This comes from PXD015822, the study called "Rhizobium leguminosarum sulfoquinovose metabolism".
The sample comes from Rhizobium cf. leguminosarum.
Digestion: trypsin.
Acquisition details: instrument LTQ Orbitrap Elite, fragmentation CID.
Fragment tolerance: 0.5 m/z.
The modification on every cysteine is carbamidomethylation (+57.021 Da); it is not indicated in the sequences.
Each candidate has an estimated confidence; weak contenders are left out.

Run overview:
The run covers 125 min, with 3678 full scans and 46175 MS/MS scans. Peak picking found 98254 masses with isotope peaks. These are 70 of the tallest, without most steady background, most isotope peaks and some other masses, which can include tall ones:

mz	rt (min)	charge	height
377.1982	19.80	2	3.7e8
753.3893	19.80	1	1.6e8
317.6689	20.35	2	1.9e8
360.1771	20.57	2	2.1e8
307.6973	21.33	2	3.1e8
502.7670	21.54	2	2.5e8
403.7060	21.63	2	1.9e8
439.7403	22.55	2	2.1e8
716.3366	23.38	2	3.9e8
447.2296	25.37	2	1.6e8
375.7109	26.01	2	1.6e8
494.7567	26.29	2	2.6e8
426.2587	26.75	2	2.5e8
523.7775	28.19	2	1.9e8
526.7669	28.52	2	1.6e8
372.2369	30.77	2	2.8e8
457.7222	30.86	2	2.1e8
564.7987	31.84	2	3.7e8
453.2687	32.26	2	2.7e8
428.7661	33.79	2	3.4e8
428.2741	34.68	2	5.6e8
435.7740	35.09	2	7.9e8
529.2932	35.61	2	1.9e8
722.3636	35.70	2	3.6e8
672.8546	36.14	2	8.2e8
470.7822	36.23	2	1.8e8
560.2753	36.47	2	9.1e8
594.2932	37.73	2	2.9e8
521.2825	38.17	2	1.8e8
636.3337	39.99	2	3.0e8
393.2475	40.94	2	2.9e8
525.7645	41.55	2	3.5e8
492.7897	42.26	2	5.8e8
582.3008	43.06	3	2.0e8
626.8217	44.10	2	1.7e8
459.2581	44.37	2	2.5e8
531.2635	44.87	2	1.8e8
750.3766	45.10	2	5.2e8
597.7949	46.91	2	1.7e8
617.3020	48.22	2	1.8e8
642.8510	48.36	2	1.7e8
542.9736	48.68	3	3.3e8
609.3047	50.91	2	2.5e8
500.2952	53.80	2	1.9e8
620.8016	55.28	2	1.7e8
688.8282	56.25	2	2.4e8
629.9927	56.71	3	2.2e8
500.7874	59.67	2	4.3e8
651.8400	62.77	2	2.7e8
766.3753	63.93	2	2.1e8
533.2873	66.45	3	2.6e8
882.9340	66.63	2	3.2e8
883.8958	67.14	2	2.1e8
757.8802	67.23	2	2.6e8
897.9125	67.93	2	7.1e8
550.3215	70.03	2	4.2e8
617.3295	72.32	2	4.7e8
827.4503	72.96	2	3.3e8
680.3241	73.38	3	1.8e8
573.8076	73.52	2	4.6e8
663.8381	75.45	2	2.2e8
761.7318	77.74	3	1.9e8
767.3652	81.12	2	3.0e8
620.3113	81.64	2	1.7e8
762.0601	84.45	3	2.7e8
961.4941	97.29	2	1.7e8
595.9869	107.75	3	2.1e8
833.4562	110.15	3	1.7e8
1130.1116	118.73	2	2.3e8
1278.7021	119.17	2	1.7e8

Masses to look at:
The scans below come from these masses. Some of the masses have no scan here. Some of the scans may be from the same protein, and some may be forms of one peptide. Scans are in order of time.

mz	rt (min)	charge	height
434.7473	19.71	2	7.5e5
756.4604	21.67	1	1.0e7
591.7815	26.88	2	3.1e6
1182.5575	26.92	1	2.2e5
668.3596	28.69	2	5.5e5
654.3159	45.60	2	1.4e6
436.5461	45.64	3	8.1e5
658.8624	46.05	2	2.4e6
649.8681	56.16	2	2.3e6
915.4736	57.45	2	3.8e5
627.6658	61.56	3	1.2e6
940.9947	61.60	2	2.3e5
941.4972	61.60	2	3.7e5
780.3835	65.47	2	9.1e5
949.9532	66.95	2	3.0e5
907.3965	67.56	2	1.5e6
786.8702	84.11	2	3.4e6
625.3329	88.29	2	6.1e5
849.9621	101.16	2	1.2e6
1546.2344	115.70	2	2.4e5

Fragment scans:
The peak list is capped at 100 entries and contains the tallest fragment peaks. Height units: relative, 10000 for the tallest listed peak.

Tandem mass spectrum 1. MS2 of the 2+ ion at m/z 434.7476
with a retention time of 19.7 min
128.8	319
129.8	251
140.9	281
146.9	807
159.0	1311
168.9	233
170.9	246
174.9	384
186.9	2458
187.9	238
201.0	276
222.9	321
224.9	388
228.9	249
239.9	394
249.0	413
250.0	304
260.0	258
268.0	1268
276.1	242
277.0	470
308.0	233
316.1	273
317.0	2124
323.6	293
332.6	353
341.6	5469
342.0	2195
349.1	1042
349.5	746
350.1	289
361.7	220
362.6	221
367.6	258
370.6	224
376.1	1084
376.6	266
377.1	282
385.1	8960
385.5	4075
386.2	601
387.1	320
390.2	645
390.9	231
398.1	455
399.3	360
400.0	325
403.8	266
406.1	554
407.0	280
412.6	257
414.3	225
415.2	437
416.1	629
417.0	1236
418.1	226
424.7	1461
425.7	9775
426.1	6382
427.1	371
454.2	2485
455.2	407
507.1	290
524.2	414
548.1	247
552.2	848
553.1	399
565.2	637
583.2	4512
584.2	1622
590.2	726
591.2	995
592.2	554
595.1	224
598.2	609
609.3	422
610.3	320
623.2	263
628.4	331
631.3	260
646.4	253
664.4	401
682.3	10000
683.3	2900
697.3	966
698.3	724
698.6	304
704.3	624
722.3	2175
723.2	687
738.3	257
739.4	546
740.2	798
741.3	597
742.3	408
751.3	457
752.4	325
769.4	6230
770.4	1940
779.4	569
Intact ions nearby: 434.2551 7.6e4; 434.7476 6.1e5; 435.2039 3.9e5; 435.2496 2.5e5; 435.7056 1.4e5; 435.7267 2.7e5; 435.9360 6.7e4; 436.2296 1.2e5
Hits:
  VSVEHGLK, 99%
From: tRNA uridine(34) hydroxylase (trhO, B5ZQU6, Rhizobium leguminosarum)
Assigned peaks: 146.9 [y1] | 159.0 [a2] | 186.9 [b2] | 268.0 [b3-H2O] | 317.0 [y3] | 341.6 [y6++] | 376.1 [y7-H2O++] | 385.1 [y7++] | 415.2 [b4] | 425.7 [precursor-H2O++] | 454.2 [y4] | 455.2 [y4 M+1] | 552.2 [b5] | 553.1 [b5 M+1] | 583.2 [y5] | 584.2 [y5 M+1] | 591.2 [b6-H2O] | 609.3 [b6] | 682.3 [y6] | 683.3 [y6 M+1] | 704.3 [b7-H2O] | 722.3 [b7] | 723.2 [b7 M+1] | 769.4 [y7] | 770.4 [y7 M+1]

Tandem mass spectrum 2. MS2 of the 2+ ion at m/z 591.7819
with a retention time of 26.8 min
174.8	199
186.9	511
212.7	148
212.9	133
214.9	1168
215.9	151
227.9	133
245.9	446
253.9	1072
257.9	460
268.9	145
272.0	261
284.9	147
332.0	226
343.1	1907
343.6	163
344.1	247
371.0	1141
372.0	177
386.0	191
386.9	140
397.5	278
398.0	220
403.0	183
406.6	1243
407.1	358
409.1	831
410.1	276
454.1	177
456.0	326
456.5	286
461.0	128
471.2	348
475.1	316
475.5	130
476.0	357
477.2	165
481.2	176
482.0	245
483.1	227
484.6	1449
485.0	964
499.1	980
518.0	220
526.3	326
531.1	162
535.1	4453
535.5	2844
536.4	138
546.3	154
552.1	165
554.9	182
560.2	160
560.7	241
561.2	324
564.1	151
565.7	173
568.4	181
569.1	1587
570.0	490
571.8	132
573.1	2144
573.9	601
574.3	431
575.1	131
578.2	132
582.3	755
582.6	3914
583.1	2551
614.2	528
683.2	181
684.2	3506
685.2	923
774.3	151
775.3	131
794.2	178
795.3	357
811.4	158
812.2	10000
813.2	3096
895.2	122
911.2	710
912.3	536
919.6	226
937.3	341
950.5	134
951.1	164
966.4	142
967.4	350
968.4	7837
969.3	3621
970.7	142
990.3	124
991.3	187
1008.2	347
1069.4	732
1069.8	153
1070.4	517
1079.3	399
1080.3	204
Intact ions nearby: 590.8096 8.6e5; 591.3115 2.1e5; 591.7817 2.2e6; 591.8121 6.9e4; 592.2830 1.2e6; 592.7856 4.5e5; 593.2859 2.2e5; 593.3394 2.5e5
Hits:
  ITGVQDCYAR, 99%
From: DUF1036 domain-containing protein (ELH90_21835, A0A444IKT2, Rhizobium leguminosarum)
Assigned peaks: 186.9 [a2] | 214.9 [b2] | 245.9 [y2] | 253.9 [b3-H2O] | 272.0 [b3] | 343.1 [a4] | 371.0 [b4] | 372.0 [b4 M+1] | 406.6 [y6++] | 409.1 [y3] | 410.1 [y3 M+1] | 471.2 [a5] | 484.6 [y8++] | 499.1 [b5] | 535.1 [y9++] | 569.1 [y4] | 570.0 [y4 M+1] | 582.6 [precursor-H2O++] | 614.2 [b6] | 684.2 [y5] | 685.2 [y5 M+1] | 795.3 [y6-NH3] | 812.2 [y6] | 813.2 [y6 M+1] | 911.2 [y7] | 937.3 [b8] | 968.4 [y8] | 969.3 [y8 M+1] | 1008.2 [b9] | 1069.4 [y9]

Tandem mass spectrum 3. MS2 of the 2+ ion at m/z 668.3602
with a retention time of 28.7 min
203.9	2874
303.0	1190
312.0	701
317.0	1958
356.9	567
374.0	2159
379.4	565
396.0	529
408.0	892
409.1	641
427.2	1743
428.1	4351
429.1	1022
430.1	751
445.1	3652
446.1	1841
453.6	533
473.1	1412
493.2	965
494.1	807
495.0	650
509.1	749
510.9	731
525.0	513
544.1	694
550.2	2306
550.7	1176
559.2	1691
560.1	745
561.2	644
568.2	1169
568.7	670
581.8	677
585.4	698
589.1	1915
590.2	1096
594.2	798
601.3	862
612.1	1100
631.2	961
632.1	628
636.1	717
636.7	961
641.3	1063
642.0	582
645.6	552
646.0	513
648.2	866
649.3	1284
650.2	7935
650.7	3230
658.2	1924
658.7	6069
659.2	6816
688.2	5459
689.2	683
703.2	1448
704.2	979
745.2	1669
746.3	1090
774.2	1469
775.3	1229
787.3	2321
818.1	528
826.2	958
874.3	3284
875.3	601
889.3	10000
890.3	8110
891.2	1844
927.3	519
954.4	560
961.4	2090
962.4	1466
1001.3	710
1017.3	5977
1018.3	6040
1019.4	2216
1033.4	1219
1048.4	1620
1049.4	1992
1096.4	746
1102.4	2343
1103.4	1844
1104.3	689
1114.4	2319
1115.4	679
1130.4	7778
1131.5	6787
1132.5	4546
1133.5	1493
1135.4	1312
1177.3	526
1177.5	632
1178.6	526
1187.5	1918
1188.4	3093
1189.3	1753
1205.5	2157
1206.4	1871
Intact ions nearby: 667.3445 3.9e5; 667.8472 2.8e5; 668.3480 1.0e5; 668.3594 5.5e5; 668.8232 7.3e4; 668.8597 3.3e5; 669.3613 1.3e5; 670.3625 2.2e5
Hits:
  LSSSSSVSQVAVGK, 99%
From: 2,5-dioxovalerate dehydrogenase (A4U53_06220, A0A179BEU9, Rhizobium leguminosarum)
Assigned peaks: 203.9 [y2] | 303.0 [y3] | 374.0 [y4] | 473.1 [y5] | 568.2 [y12++] | 601.3 [y6] | 648.2 [b7] | 659.2 [precursor-H2O++] | 688.2 [y7] | 689.2 [y7 M+1] | 787.3 [y8] | 874.3 [y9] | 875.3 [y9 M+1] | 961.4 [y10] | 1033.4 [b11] | 1048.4 [y11] | 1114.4 [b12-H2O] | 1135.4 [y12] | 1205.5 [y13-NH3] | 1206.4 [y13-NH3 M+1]

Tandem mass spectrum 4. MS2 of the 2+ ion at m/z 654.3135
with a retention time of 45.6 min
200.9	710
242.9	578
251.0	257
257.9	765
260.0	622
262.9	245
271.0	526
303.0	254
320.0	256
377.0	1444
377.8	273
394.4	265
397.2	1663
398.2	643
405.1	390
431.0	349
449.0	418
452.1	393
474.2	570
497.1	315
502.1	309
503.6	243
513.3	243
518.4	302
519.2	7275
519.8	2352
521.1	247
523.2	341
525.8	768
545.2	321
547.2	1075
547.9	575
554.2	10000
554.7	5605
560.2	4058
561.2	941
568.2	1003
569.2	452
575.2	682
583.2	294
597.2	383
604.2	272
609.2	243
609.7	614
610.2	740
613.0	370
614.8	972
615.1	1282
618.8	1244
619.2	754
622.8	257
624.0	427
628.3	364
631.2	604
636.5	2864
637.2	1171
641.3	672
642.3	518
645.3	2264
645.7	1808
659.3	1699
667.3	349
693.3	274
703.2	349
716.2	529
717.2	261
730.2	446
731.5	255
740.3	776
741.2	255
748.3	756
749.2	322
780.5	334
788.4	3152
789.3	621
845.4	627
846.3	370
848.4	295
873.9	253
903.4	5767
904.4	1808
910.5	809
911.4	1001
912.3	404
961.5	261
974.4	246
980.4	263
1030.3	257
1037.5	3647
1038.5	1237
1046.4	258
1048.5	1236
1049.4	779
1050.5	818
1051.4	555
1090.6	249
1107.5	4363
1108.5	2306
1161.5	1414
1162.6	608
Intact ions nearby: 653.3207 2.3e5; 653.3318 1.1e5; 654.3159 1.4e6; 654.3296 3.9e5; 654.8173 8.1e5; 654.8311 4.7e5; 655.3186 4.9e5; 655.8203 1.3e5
Hits:
  AEGFDEVYHLK, 99%
From: tRNA uridine(34) hydroxylase (trhO, B5ZQU6, Rhizobium leguminosarum)
Assigned peaks: 200.9 [b2] | 260.0 [y2] | 377.0 [a4] | 397.2 [y3] | 405.1 [b4] | 502.1 [b5-H2O] | 554.2 [y9++] | 560.2 [y4] | 561.2 [y4 M+1] | 618.8 [y10++] | 631.2 [b6-H2O] | 645.3 [precursor-H2O++] | 659.3 [y5] | 730.2 [b7-H2O] | 748.3 [b7] | 749.2 [b7 M+1] | 788.4 [y6] | 789.3 [y6 M+1] | 903.4 [y7] | 904.4 [y7 M+1] | 911.4 [b8] | 912.3 [b8 M+1] | 1030.3 [b9-H2O] | 1048.5 [b9] | 1049.4 [b9 M+1] | 1050.5 [y8] | 1051.4 [y8 M+1] | 1107.5 [y9] | 1108.5 [y9 M+1] | 1161.5 [b10] | 1162.6 [b10 M+1]

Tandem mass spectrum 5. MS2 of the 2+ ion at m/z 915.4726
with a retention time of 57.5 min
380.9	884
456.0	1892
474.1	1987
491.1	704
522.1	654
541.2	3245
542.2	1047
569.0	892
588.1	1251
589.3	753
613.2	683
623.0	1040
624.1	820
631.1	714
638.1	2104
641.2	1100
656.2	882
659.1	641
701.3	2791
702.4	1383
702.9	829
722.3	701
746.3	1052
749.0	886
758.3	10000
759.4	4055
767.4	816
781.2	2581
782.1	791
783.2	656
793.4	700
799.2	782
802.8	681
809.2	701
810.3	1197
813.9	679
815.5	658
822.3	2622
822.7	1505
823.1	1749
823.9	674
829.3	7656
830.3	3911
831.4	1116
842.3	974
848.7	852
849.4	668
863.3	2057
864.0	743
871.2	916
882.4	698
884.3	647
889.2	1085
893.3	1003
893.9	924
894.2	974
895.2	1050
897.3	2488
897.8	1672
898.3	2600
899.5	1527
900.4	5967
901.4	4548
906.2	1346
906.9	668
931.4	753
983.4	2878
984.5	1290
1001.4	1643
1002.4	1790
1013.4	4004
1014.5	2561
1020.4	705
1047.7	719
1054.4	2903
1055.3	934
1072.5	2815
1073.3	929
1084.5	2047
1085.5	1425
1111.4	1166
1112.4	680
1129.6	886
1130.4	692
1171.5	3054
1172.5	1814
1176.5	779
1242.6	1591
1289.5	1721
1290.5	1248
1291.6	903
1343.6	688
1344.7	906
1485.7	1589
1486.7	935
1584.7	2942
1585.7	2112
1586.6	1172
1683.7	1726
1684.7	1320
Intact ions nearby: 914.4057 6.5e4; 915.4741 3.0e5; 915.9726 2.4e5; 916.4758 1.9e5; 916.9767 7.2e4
Hits:
  SVAGGDTASALAAGCPVVVK, 99%
From: 2,5-dioxovalerate dehydrogenase (A4U53_06220, A0A179BEU9, Rhizobium leguminosarum)
Assigned peaks: 541.2 [y5] | 542.2 [y5 M+1] | 588.1 [b7] | 631.1 [a8] | 641.2 [b8-H2O] | 659.1 [b8] | 701.3 [y6] | 702.4 [y6 M+1] | 746.3 [b9] | 758.3 [y7] | 759.4 [y7 M+1] | 799.2 [b10-H2O] | 822.3 [y18++] | 829.3 [y8] | 830.3 [y8 M+1] | 882.4 [y9-H2O] | 900.4 [y9] | 906.2 [precursor-H2O++] | 983.4 [b12-H2O] | 984.5 [b12-H2O M+1] | 1001.4 [b12] | 1013.4 [y10] | 1014.5 [y10 M+1] | 1054.4 [b13-H2O] | 1055.3 [b13-H2O M+1] | 1072.5 [b13] | 1073.3 [b13 M+1] | 1084.5 [y11] | 1085.5 [y11 M+1] | 1111.4 [b14-H2O] | 1129.6 [b14] | 1130.4 [b14 M+1] | 1171.5 [y12] | 1172.5 [y12 M+1] | 1242.6 [y13] | 1289.5 [b15] | 1290.5 [b15 M+1] | 1343.6 [y14] | 1485.7 [b17] | 1486.7 [b17 M+1] | 1584.7 [b18] | 1585.7 [b18 M+1] | 1683.7 [b19] | 1684.7 [b19 M+1]

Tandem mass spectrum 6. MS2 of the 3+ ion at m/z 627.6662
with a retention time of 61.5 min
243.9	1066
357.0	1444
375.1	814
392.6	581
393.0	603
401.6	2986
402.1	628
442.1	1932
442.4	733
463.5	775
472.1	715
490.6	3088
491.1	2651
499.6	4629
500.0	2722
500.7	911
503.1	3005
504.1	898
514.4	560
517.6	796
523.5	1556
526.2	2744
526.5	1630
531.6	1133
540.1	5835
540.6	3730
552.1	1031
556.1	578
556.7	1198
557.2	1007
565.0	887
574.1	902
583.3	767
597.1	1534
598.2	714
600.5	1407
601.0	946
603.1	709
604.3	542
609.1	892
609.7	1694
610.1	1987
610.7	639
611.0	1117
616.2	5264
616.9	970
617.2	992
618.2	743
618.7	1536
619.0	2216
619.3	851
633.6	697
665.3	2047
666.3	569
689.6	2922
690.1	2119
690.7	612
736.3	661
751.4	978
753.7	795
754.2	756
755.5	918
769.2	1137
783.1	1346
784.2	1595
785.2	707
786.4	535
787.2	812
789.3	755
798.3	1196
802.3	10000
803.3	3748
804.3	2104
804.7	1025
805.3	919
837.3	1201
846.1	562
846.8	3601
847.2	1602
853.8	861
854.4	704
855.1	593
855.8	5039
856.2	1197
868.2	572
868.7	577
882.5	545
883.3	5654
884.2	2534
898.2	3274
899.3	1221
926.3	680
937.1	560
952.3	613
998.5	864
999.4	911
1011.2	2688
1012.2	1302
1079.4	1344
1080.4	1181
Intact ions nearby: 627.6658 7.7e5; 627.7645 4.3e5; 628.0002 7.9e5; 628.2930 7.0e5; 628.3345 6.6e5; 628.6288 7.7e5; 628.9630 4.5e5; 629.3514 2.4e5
Hits:
  KIEDDPANPVWLQTVR, 99%
From: Response regulator (A4U53_02095, A0A179BQN0, Rhizobium leguminosarum)
Assigned peaks: 375.1 [y3] | 442.1 [b8++] | 490.6 [b9++] | 499.6 [y8++] | 503.1 [y4] | 504.1 [y4 M+1] | 540.1 [b10++] | 556.7 [y9++] | 601.0 [b5] | 616.2 [y5] | 753.7 [b13++] | 769.2 [b7] | 802.3 [y6] | 803.3 [y6 M+1] | 853.8 [b15++] | 883.3 [b8] | 884.2 [b8 M+1] | 998.5 [y8] | 1079.4 [b10]

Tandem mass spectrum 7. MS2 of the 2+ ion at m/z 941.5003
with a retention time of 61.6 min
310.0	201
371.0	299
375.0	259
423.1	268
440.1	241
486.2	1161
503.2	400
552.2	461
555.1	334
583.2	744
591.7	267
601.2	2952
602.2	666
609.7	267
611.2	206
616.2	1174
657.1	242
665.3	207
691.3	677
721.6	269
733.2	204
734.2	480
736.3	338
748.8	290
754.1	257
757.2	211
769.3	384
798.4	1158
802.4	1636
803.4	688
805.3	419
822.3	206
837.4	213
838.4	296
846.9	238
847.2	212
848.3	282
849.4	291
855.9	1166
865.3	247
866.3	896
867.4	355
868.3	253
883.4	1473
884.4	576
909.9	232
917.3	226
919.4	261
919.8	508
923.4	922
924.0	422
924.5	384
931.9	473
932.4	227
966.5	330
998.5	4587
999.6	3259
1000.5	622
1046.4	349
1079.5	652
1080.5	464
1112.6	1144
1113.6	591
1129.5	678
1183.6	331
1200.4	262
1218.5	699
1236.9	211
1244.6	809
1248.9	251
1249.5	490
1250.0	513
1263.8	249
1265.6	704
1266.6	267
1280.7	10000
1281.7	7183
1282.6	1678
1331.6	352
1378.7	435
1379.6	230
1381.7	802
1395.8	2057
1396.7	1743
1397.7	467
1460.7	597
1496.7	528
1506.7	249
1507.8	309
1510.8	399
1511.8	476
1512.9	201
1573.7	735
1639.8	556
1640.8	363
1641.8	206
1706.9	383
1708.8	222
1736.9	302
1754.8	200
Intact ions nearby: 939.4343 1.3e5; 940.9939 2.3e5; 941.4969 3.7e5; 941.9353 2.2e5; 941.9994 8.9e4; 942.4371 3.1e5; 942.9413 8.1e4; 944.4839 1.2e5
Hits:
  KIEDDPANPVWLQTVR at M+1, 99%
From: Response regulator (A4U53_02095, A0A179BQN0, Rhizobium leguminosarum)
Assigned peaks: 486.2 [b4] | 503.2 [y4] | 583.2 [b5-H2O] | 601.2 [b5] | 602.2 [b5 M+1] | 616.2 [y5] | 769.3 [b7] | 802.4 [y6] | 803.4 [y6 M+1] | 865.3 [b8-H2O] | 866.3 [b8-NH3] | 867.4 [b8-NH3 M+1] | 883.4 [b8] | 998.5 [y8] | 999.6 [y8 M+1] | 1079.5 [b10] | 1080.5 [b10 M+1] | 1112.6 [y9] | 1113.6 [y9 M+1] | 1183.6 [y10] | 1265.6 [b11] | 1266.6 [b11 M+1] | 1280.7 [y11] | 1281.7 [y11 M+1] | 1395.8 [y12] | 1396.7 [y12 M+1] | 1506.7 [b13] | 1510.8 [y13] | 1639.8 [y14] | 1640.8 [y14 M+1] | 1706.9 [b15]

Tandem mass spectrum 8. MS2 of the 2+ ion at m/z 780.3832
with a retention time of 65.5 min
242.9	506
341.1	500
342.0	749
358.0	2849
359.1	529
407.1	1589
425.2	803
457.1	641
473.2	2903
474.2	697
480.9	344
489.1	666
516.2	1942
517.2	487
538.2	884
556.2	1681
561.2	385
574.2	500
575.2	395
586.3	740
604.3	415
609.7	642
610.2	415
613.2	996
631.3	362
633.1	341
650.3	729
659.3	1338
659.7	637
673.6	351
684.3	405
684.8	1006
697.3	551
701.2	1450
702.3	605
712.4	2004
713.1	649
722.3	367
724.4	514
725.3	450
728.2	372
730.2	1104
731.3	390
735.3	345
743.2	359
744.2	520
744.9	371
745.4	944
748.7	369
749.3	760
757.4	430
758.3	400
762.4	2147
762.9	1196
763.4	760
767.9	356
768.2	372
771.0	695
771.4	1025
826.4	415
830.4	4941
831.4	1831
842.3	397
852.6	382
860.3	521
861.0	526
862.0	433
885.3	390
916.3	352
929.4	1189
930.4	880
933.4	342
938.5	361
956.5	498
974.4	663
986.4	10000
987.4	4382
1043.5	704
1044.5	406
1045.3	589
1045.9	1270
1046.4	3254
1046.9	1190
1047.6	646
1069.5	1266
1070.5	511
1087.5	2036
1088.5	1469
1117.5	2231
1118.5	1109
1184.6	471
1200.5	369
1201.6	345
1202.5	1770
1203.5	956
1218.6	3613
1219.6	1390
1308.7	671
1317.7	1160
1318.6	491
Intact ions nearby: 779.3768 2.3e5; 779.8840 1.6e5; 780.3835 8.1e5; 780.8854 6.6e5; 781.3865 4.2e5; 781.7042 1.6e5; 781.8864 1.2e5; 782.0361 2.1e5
Hits:
  EIVTMGVEDIDPNK, 99%
From: tRNA uridine(34) hydroxylase (trhO, B5ZQU6, Rhizobium leguminosarum)
Assigned peaks: 341.1 [y3-NH3] | 358.0 [y3] | 359.1 [y3 M+1] | 425.2 [b4-H2O] | 473.2 [y4] | 474.2 [y4 M+1] | 556.2 [b5-H2O] | 574.2 [b5] | 586.3 [y5] | 609.7 [y11++] | 613.2 [b6-H2O] | 631.3 [b6] | 659.3 [y12++] | 684.3 [y6-NH3] | 701.2 [y6] | 712.4 [b7-H2O] | 730.2 [b7] | 731.3 [b7 M+1] | 771.4 [precursor-H2O++] | 830.4 [y7] | 831.4 [y7 M+1] | 929.4 [y8] | 930.4 [y8 M+1] | 974.4 [b9] | 986.4 [y9] | 987.4 [y9 M+1] | 1069.5 [b10-H2O] | 1070.5 [b10-H2O M+1] | 1087.5 [b10] | 1088.5 [b10 M+1] | 1117.5 [y10] | 1118.5 [y10 M+1] | 1184.6 [b11-H2O] | 1200.5 [y11-H2O] | 1202.5 [b11] | 1203.5 [b11 M+1] | 1218.6 [y11] | 1219.6 [y11 M+1] | 1317.7 [y12] | 1318.6 [y12 M+1]

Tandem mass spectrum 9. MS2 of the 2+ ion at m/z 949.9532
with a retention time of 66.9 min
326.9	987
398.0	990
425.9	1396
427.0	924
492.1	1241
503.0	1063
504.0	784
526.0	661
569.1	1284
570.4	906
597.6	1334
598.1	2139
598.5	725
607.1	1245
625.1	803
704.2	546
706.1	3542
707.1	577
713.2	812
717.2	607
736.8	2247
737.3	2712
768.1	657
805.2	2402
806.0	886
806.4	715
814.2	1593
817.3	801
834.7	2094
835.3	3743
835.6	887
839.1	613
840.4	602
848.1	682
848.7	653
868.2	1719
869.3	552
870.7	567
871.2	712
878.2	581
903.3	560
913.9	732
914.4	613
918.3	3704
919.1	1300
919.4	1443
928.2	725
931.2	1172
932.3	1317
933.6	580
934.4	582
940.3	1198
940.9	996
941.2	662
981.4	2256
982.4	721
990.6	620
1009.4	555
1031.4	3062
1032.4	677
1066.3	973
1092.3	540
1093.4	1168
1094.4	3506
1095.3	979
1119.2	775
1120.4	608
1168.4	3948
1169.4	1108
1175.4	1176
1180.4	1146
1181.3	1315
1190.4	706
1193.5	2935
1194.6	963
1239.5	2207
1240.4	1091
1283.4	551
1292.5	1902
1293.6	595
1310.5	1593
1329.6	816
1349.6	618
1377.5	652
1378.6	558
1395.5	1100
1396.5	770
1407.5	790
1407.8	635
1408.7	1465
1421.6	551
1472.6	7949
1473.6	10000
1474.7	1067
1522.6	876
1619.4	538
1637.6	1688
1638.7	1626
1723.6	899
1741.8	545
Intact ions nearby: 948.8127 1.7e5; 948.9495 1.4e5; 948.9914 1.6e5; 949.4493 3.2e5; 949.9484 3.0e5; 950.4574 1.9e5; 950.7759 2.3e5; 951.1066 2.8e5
Hits:
  TGISDDAAHLLVVDDDSR, 99%
From: Response regulator (A4U53_02095, A0A179BQN0, Rhizobium leguminosarum)
Assigned peaks: 492.1 [y4] | 607.1 [y5] | 706.1 [y6] | 707.1 [y6 M+1] | 713.2 [b8-H2O] | 805.2 [y7] | 806.0 [y7 M+1] | 814.2 [y15++] | 868.2 [b9] | 869.3 [b9 M+1] | 870.7 [y16++] | 918.3 [y8] | 940.9 [precursor-H2O++] | 981.4 [b10] | 982.4 [b10 M+1] | 1031.4 [y9] | 1032.4 [y9 M+1] | 1094.4 [b11] | 1095.3 [b11 M+1] | 1168.4 [y10] | 1169.4 [y10 M+1] | 1175.4 [b12-H2O] | 1193.5 [b12] | 1194.6 [b12 M+1] | 1239.5 [y11] | 1240.4 [y11 M+1] | 1292.5 [b13] | 1293.6 [b13 M+1] | 1310.5 [y12] | 1522.6 [b15] | 1637.6 [b16] | 1638.7 [b16 M+1] | 1723.6 [y16-NH3]

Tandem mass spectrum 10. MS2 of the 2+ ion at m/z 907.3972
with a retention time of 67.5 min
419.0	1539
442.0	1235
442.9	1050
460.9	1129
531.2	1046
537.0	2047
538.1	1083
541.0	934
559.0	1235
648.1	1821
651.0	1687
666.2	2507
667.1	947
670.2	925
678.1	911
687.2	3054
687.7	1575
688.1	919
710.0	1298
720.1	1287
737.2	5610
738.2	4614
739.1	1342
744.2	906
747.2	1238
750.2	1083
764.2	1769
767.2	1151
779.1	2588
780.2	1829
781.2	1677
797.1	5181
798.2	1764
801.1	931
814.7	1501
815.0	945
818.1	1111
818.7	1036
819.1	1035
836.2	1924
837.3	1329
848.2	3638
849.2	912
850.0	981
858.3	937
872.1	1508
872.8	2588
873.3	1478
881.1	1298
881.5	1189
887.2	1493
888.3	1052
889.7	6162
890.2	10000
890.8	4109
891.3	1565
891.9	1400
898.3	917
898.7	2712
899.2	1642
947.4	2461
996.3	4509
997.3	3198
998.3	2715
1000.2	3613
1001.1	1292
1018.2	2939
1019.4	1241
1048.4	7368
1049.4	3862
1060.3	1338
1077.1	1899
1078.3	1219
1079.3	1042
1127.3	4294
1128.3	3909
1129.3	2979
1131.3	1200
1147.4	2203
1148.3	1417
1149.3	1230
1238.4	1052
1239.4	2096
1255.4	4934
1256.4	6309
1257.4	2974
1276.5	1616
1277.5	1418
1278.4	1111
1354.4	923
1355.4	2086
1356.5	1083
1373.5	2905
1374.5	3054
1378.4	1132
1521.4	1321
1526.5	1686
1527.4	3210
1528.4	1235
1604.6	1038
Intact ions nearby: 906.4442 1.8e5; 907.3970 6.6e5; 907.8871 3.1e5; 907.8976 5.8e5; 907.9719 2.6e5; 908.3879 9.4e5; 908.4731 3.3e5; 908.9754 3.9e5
Hits:
  WTGDVQMCVAENEFK, 99%
From: DUF1036 domain-containing protein (ELH90_21835, A0A444IKT2, Rhizobium leguminosarum)
Assigned peaks: 442.0 [b4-H2O] | 531.2 [a5] | 537.0 [y4] | 541.0 [b5-H2O] | 666.2 [y5] | 667.1 [y5 M+1] | 670.2 [b6-NH3] | 687.2 [b6] | 737.2 [y6] | 836.2 [y7] | 837.3 [y7 M+1] | 898.3 [precursor-H2O++] | 996.3 [y8] | 997.3 [y8 M+1] | 1127.3 [y9] | 1238.4 [y10-NH3] | 1255.4 [y10] | 1354.4 [y11] | 1526.5 [y13]

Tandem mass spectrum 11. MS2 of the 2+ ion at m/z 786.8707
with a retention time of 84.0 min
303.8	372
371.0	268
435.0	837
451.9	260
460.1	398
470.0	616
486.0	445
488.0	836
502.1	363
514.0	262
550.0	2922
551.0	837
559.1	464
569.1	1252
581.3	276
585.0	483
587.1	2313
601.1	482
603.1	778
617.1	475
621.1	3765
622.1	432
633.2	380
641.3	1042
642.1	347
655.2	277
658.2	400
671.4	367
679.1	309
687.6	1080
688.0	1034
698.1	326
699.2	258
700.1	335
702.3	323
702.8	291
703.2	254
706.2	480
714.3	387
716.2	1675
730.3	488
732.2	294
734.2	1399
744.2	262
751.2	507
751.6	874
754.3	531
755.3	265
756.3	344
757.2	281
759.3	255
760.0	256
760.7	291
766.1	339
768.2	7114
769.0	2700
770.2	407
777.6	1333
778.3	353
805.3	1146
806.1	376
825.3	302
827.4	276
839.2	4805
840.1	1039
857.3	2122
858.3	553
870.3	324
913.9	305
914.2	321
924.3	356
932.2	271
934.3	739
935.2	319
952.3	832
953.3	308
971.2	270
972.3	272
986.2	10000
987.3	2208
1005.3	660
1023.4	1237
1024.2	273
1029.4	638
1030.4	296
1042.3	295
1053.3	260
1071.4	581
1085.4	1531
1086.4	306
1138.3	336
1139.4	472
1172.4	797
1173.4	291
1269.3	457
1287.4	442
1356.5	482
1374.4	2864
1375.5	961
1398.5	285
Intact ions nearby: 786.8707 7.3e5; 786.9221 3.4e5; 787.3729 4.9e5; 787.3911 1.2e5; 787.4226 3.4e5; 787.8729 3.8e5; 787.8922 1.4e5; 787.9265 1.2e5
Hits: no peptide assigned

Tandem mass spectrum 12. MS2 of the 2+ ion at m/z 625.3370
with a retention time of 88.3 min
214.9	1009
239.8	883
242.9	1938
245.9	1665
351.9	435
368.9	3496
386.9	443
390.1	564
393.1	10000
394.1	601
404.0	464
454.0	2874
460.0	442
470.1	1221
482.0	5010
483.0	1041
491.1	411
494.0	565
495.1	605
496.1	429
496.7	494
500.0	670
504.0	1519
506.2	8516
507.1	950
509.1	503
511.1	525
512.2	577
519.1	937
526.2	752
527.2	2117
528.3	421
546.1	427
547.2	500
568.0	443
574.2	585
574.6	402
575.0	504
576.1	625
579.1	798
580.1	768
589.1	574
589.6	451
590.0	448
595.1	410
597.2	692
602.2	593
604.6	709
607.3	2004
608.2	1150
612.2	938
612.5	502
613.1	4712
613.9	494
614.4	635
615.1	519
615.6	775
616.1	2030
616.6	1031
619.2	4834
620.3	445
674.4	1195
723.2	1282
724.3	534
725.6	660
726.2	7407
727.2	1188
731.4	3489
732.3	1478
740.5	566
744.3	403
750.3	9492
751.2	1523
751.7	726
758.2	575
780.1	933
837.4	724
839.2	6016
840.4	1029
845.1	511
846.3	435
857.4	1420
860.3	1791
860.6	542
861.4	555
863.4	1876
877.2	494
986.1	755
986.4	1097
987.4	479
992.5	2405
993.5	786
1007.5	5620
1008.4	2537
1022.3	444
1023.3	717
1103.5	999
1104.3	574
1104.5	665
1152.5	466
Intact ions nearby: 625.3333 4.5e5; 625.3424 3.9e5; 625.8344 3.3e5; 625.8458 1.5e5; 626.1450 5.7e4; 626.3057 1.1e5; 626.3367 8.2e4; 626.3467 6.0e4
Hits:
  EQEIMLLFAR, 90%
From: Response regulator (A4U53_02095, A0A179BQN0, Rhizobium leguminosarum)
Assigned peaks: 245.9 [y2] | 368.9 [b3-H2O] | 386.9 [b3] | 393.1 [y3] | 394.1 [y3 M+1] | 482.0 [b4-H2O] | 483.0 [b4-H2O M+1] | 496.7 [y8++] | 506.2 [y4] | 507.1 [y4 M+1] | 613.1 [b5-H2O] | 613.9 [b5-H2O M+1] | 616.1 [precursor-H2O++] | 619.2 [y5] | 620.3 [y5 M+1] | 726.2 [b6-H2O] | 744.3 [b6] | 750.3 [y6] | 751.2 [y6 M+1] | 839.2 [b7-H2O] | 840.4 [b7-H2O M+1] | 857.4 [b7] | 863.4 [y7] | 986.4 [b8-H2O] | 992.5 [y8] | 993.5 [y8 M+1] | 1103.5 [y9-NH3]

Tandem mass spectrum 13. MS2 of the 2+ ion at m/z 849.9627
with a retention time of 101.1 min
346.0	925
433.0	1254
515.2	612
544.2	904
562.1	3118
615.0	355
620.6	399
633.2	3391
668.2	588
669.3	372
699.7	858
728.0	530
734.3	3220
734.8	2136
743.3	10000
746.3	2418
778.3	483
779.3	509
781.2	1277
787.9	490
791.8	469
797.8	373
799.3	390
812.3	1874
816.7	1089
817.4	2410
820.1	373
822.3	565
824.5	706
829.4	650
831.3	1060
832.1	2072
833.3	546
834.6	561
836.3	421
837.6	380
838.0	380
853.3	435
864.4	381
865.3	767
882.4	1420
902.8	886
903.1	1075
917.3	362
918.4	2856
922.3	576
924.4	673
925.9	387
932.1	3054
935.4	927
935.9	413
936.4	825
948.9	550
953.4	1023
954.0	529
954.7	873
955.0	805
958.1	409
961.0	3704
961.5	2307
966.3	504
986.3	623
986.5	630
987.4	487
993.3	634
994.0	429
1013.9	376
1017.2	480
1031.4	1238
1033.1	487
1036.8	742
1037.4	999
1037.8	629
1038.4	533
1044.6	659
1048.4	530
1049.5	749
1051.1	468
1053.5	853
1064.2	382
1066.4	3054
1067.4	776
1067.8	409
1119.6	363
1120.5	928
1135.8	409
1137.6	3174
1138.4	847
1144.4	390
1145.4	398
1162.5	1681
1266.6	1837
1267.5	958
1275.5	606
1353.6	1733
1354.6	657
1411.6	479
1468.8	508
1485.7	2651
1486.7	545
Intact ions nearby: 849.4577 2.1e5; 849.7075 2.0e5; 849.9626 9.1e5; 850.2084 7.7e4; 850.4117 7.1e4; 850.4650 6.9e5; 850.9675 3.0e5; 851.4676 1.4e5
Hits:
  NVPIIMLTALAESGNR, 99%
From: Response regulator (A4U53_02095, A0A179BQN0, Rhizobium leguminosarum)
Assigned peaks: 346.0 [y3] | 433.0 [y4] | 544.2 [y5-H2O] | 562.1 [y5] | 633.2 [y6] | 668.2 [b6] | 734.3 [y14-H2O++] | 743.3 [y14++] | 746.3 [y7] | 781.2 [b7] | 799.3 [y8-H2O] | 817.4 [y8] | 864.4 [b8-H2O] | 865.3 [b8-NH3] | 882.4 [b8] | 918.4 [y9] | 935.4 [b9-H2O] | 953.4 [b9] | 1031.4 [y10] | 1049.5 [b10-NH3] | 1066.4 [b10] | 1067.4 [b10 M+1] | 1119.6 [b11-H2O] | 1120.5 [b11-NH3] | 1137.6 [b11] | 1138.4 [b11 M+1] | 1144.4 [y11-H2O] | 1145.4 [y11-NH3] | 1162.5 [y11] | 1266.6 [b12] | 1267.5 [b12 M+1] | 1275.5 [y12] | 1353.6 [b13] | 1354.6 [b13 M+1] | 1485.7 [y14] | 1486.7 [y14 M+1]

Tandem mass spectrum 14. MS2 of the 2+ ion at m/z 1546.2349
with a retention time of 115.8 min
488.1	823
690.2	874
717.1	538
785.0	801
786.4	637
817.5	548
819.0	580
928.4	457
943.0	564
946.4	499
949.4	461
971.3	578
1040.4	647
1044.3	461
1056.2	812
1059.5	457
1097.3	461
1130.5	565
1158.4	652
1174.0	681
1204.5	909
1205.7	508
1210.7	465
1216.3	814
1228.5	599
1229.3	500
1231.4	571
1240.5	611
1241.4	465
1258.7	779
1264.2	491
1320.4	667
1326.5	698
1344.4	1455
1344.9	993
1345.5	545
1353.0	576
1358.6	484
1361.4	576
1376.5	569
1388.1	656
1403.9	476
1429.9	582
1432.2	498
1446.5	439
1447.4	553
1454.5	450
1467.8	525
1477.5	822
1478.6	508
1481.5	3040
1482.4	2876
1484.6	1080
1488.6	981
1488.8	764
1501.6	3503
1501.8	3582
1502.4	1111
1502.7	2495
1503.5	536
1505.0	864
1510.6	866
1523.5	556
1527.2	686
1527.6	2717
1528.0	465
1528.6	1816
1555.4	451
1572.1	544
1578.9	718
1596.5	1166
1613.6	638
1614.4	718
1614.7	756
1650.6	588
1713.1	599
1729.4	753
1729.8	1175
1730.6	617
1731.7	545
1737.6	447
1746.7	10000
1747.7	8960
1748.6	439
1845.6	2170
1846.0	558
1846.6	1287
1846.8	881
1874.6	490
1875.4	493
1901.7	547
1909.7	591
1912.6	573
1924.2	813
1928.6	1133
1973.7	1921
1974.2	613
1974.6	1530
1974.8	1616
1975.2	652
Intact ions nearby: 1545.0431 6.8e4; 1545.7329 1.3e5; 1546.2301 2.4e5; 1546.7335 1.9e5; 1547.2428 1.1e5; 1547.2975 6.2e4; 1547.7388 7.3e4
Hits:
  DGWVTEGWWQVPATTCATLIEGELQSR at M+1, 75%
  anything else, 25%
From: DUF1036 domain-containing protein (ELH90_21835, A0A444IKT2, Rhizobium leguminosarum), if the peptide is right
Assigned peaks: 717.1 [a7] | 1044.3 [y9] | 1216.3 [y11] | 1228.5 [b10-NH3] | 1229.3 [b10-NH3 M+1] | 1326.5 [b11-H2O] | 1344.4 [b11] | 1376.5 [y12] | 1477.5 [y13] | 1478.6 [y13 M+1] | 1488.6 [y26++] | 1596.5 [b14-NH3] | 1613.6 [b14] | 1614.4 [b14 M+1] | 1746.7 [y16] | 1747.7 [y16 M+1] | 1845.6 [y17] | 1874.6 [b16] | 1875.4 [b16 M+1] | 1928.6 [b17-NH3] | 1973.7 [y18]

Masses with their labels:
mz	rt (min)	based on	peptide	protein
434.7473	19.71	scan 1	VSVEHGLK	trhO
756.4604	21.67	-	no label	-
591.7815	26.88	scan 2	ITGVQDCYAR	DUF1036 domain-containing protein (A0A444IKT2)
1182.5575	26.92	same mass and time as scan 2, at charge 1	ITGVQDCYAR	DUF1036 domain-containing protein (A0A444IKT2)
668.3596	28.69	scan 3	LSSSSSVSQVAVGK	2,5-dioxovalerate dehydrogenase (A0A179BEU9)
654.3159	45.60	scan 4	AEGFDEVYHLK	trhO
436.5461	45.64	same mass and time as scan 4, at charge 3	AEGFDEVYHLK	trhO
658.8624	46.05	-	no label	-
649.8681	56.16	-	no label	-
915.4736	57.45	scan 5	SVAGGDTASALAAGCPVVVK	2,5-dioxovalerate dehydrogenase (A0A179BEU9)
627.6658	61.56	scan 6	KIEDDPANPVWLQTVR	Response regulator (A0A179BQN0)
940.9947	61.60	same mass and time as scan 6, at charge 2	KIEDDPANPVWLQTVR	Response regulator (A0A179BQN0)
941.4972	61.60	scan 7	KIEDDPANPVWLQTVR at M+1	Response regulator (A0A179BQN0)
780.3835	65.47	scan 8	EIVTMGVEDIDPNK	trhO
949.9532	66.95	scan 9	TGISDDAAHLLVVDDDSR	Response regulator (A0A179BQN0)
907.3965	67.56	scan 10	WTGDVQMCVAENEFK	DUF1036 domain-containing protein (A0A444IKT2)
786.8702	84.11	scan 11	no label	-
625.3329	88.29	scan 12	EQEIMLLFAR	Response regulator (A0A179BQN0)
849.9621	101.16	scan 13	NVPIIMLTALAESGNR	Response regulator (A0A179BQN0)
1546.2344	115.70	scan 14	DGWVTEGWWQVPATTCATLIEGELQSR at M+1 (uncertain)	DUF1036 domain-containing protein (A0A444IKT2), if the peptide is right

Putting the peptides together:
- Scans 1, 4 and 8: 3 peptides of tRNA uridine(34) hydroxylase (trhO, B5ZQU6, Rhizobium leguminosarum). These scans cover residues 101-114, 199-209 and 237-244 of its 309 residues.
- Scans 2 and 10: 2 peptides of DUF1036 domain-containing protein (ELH90_21835, A0A444IKT2, Rhizobium leguminosarum). These scans cover residues 104-128 of its 161 residues. Scan 14 may belong here too.
- Scans 3 and 5: 2 peptides of 2,5-dioxovalerate dehydrogenase (A4U53_06220, A0A179BEU9, Rhizobium leguminosarum). These scans cover residues 165-184 and 351-364 of its 509 residues.
- Scans 6, 7, 9, 12 and 13: 4 peptides of Response regulator (A4U53_02095, A0A179BQN0, Rhizobium leguminosarum). These scans cover residues 5-22, 82-97, 167-176 and 209-224 of its 233 residues.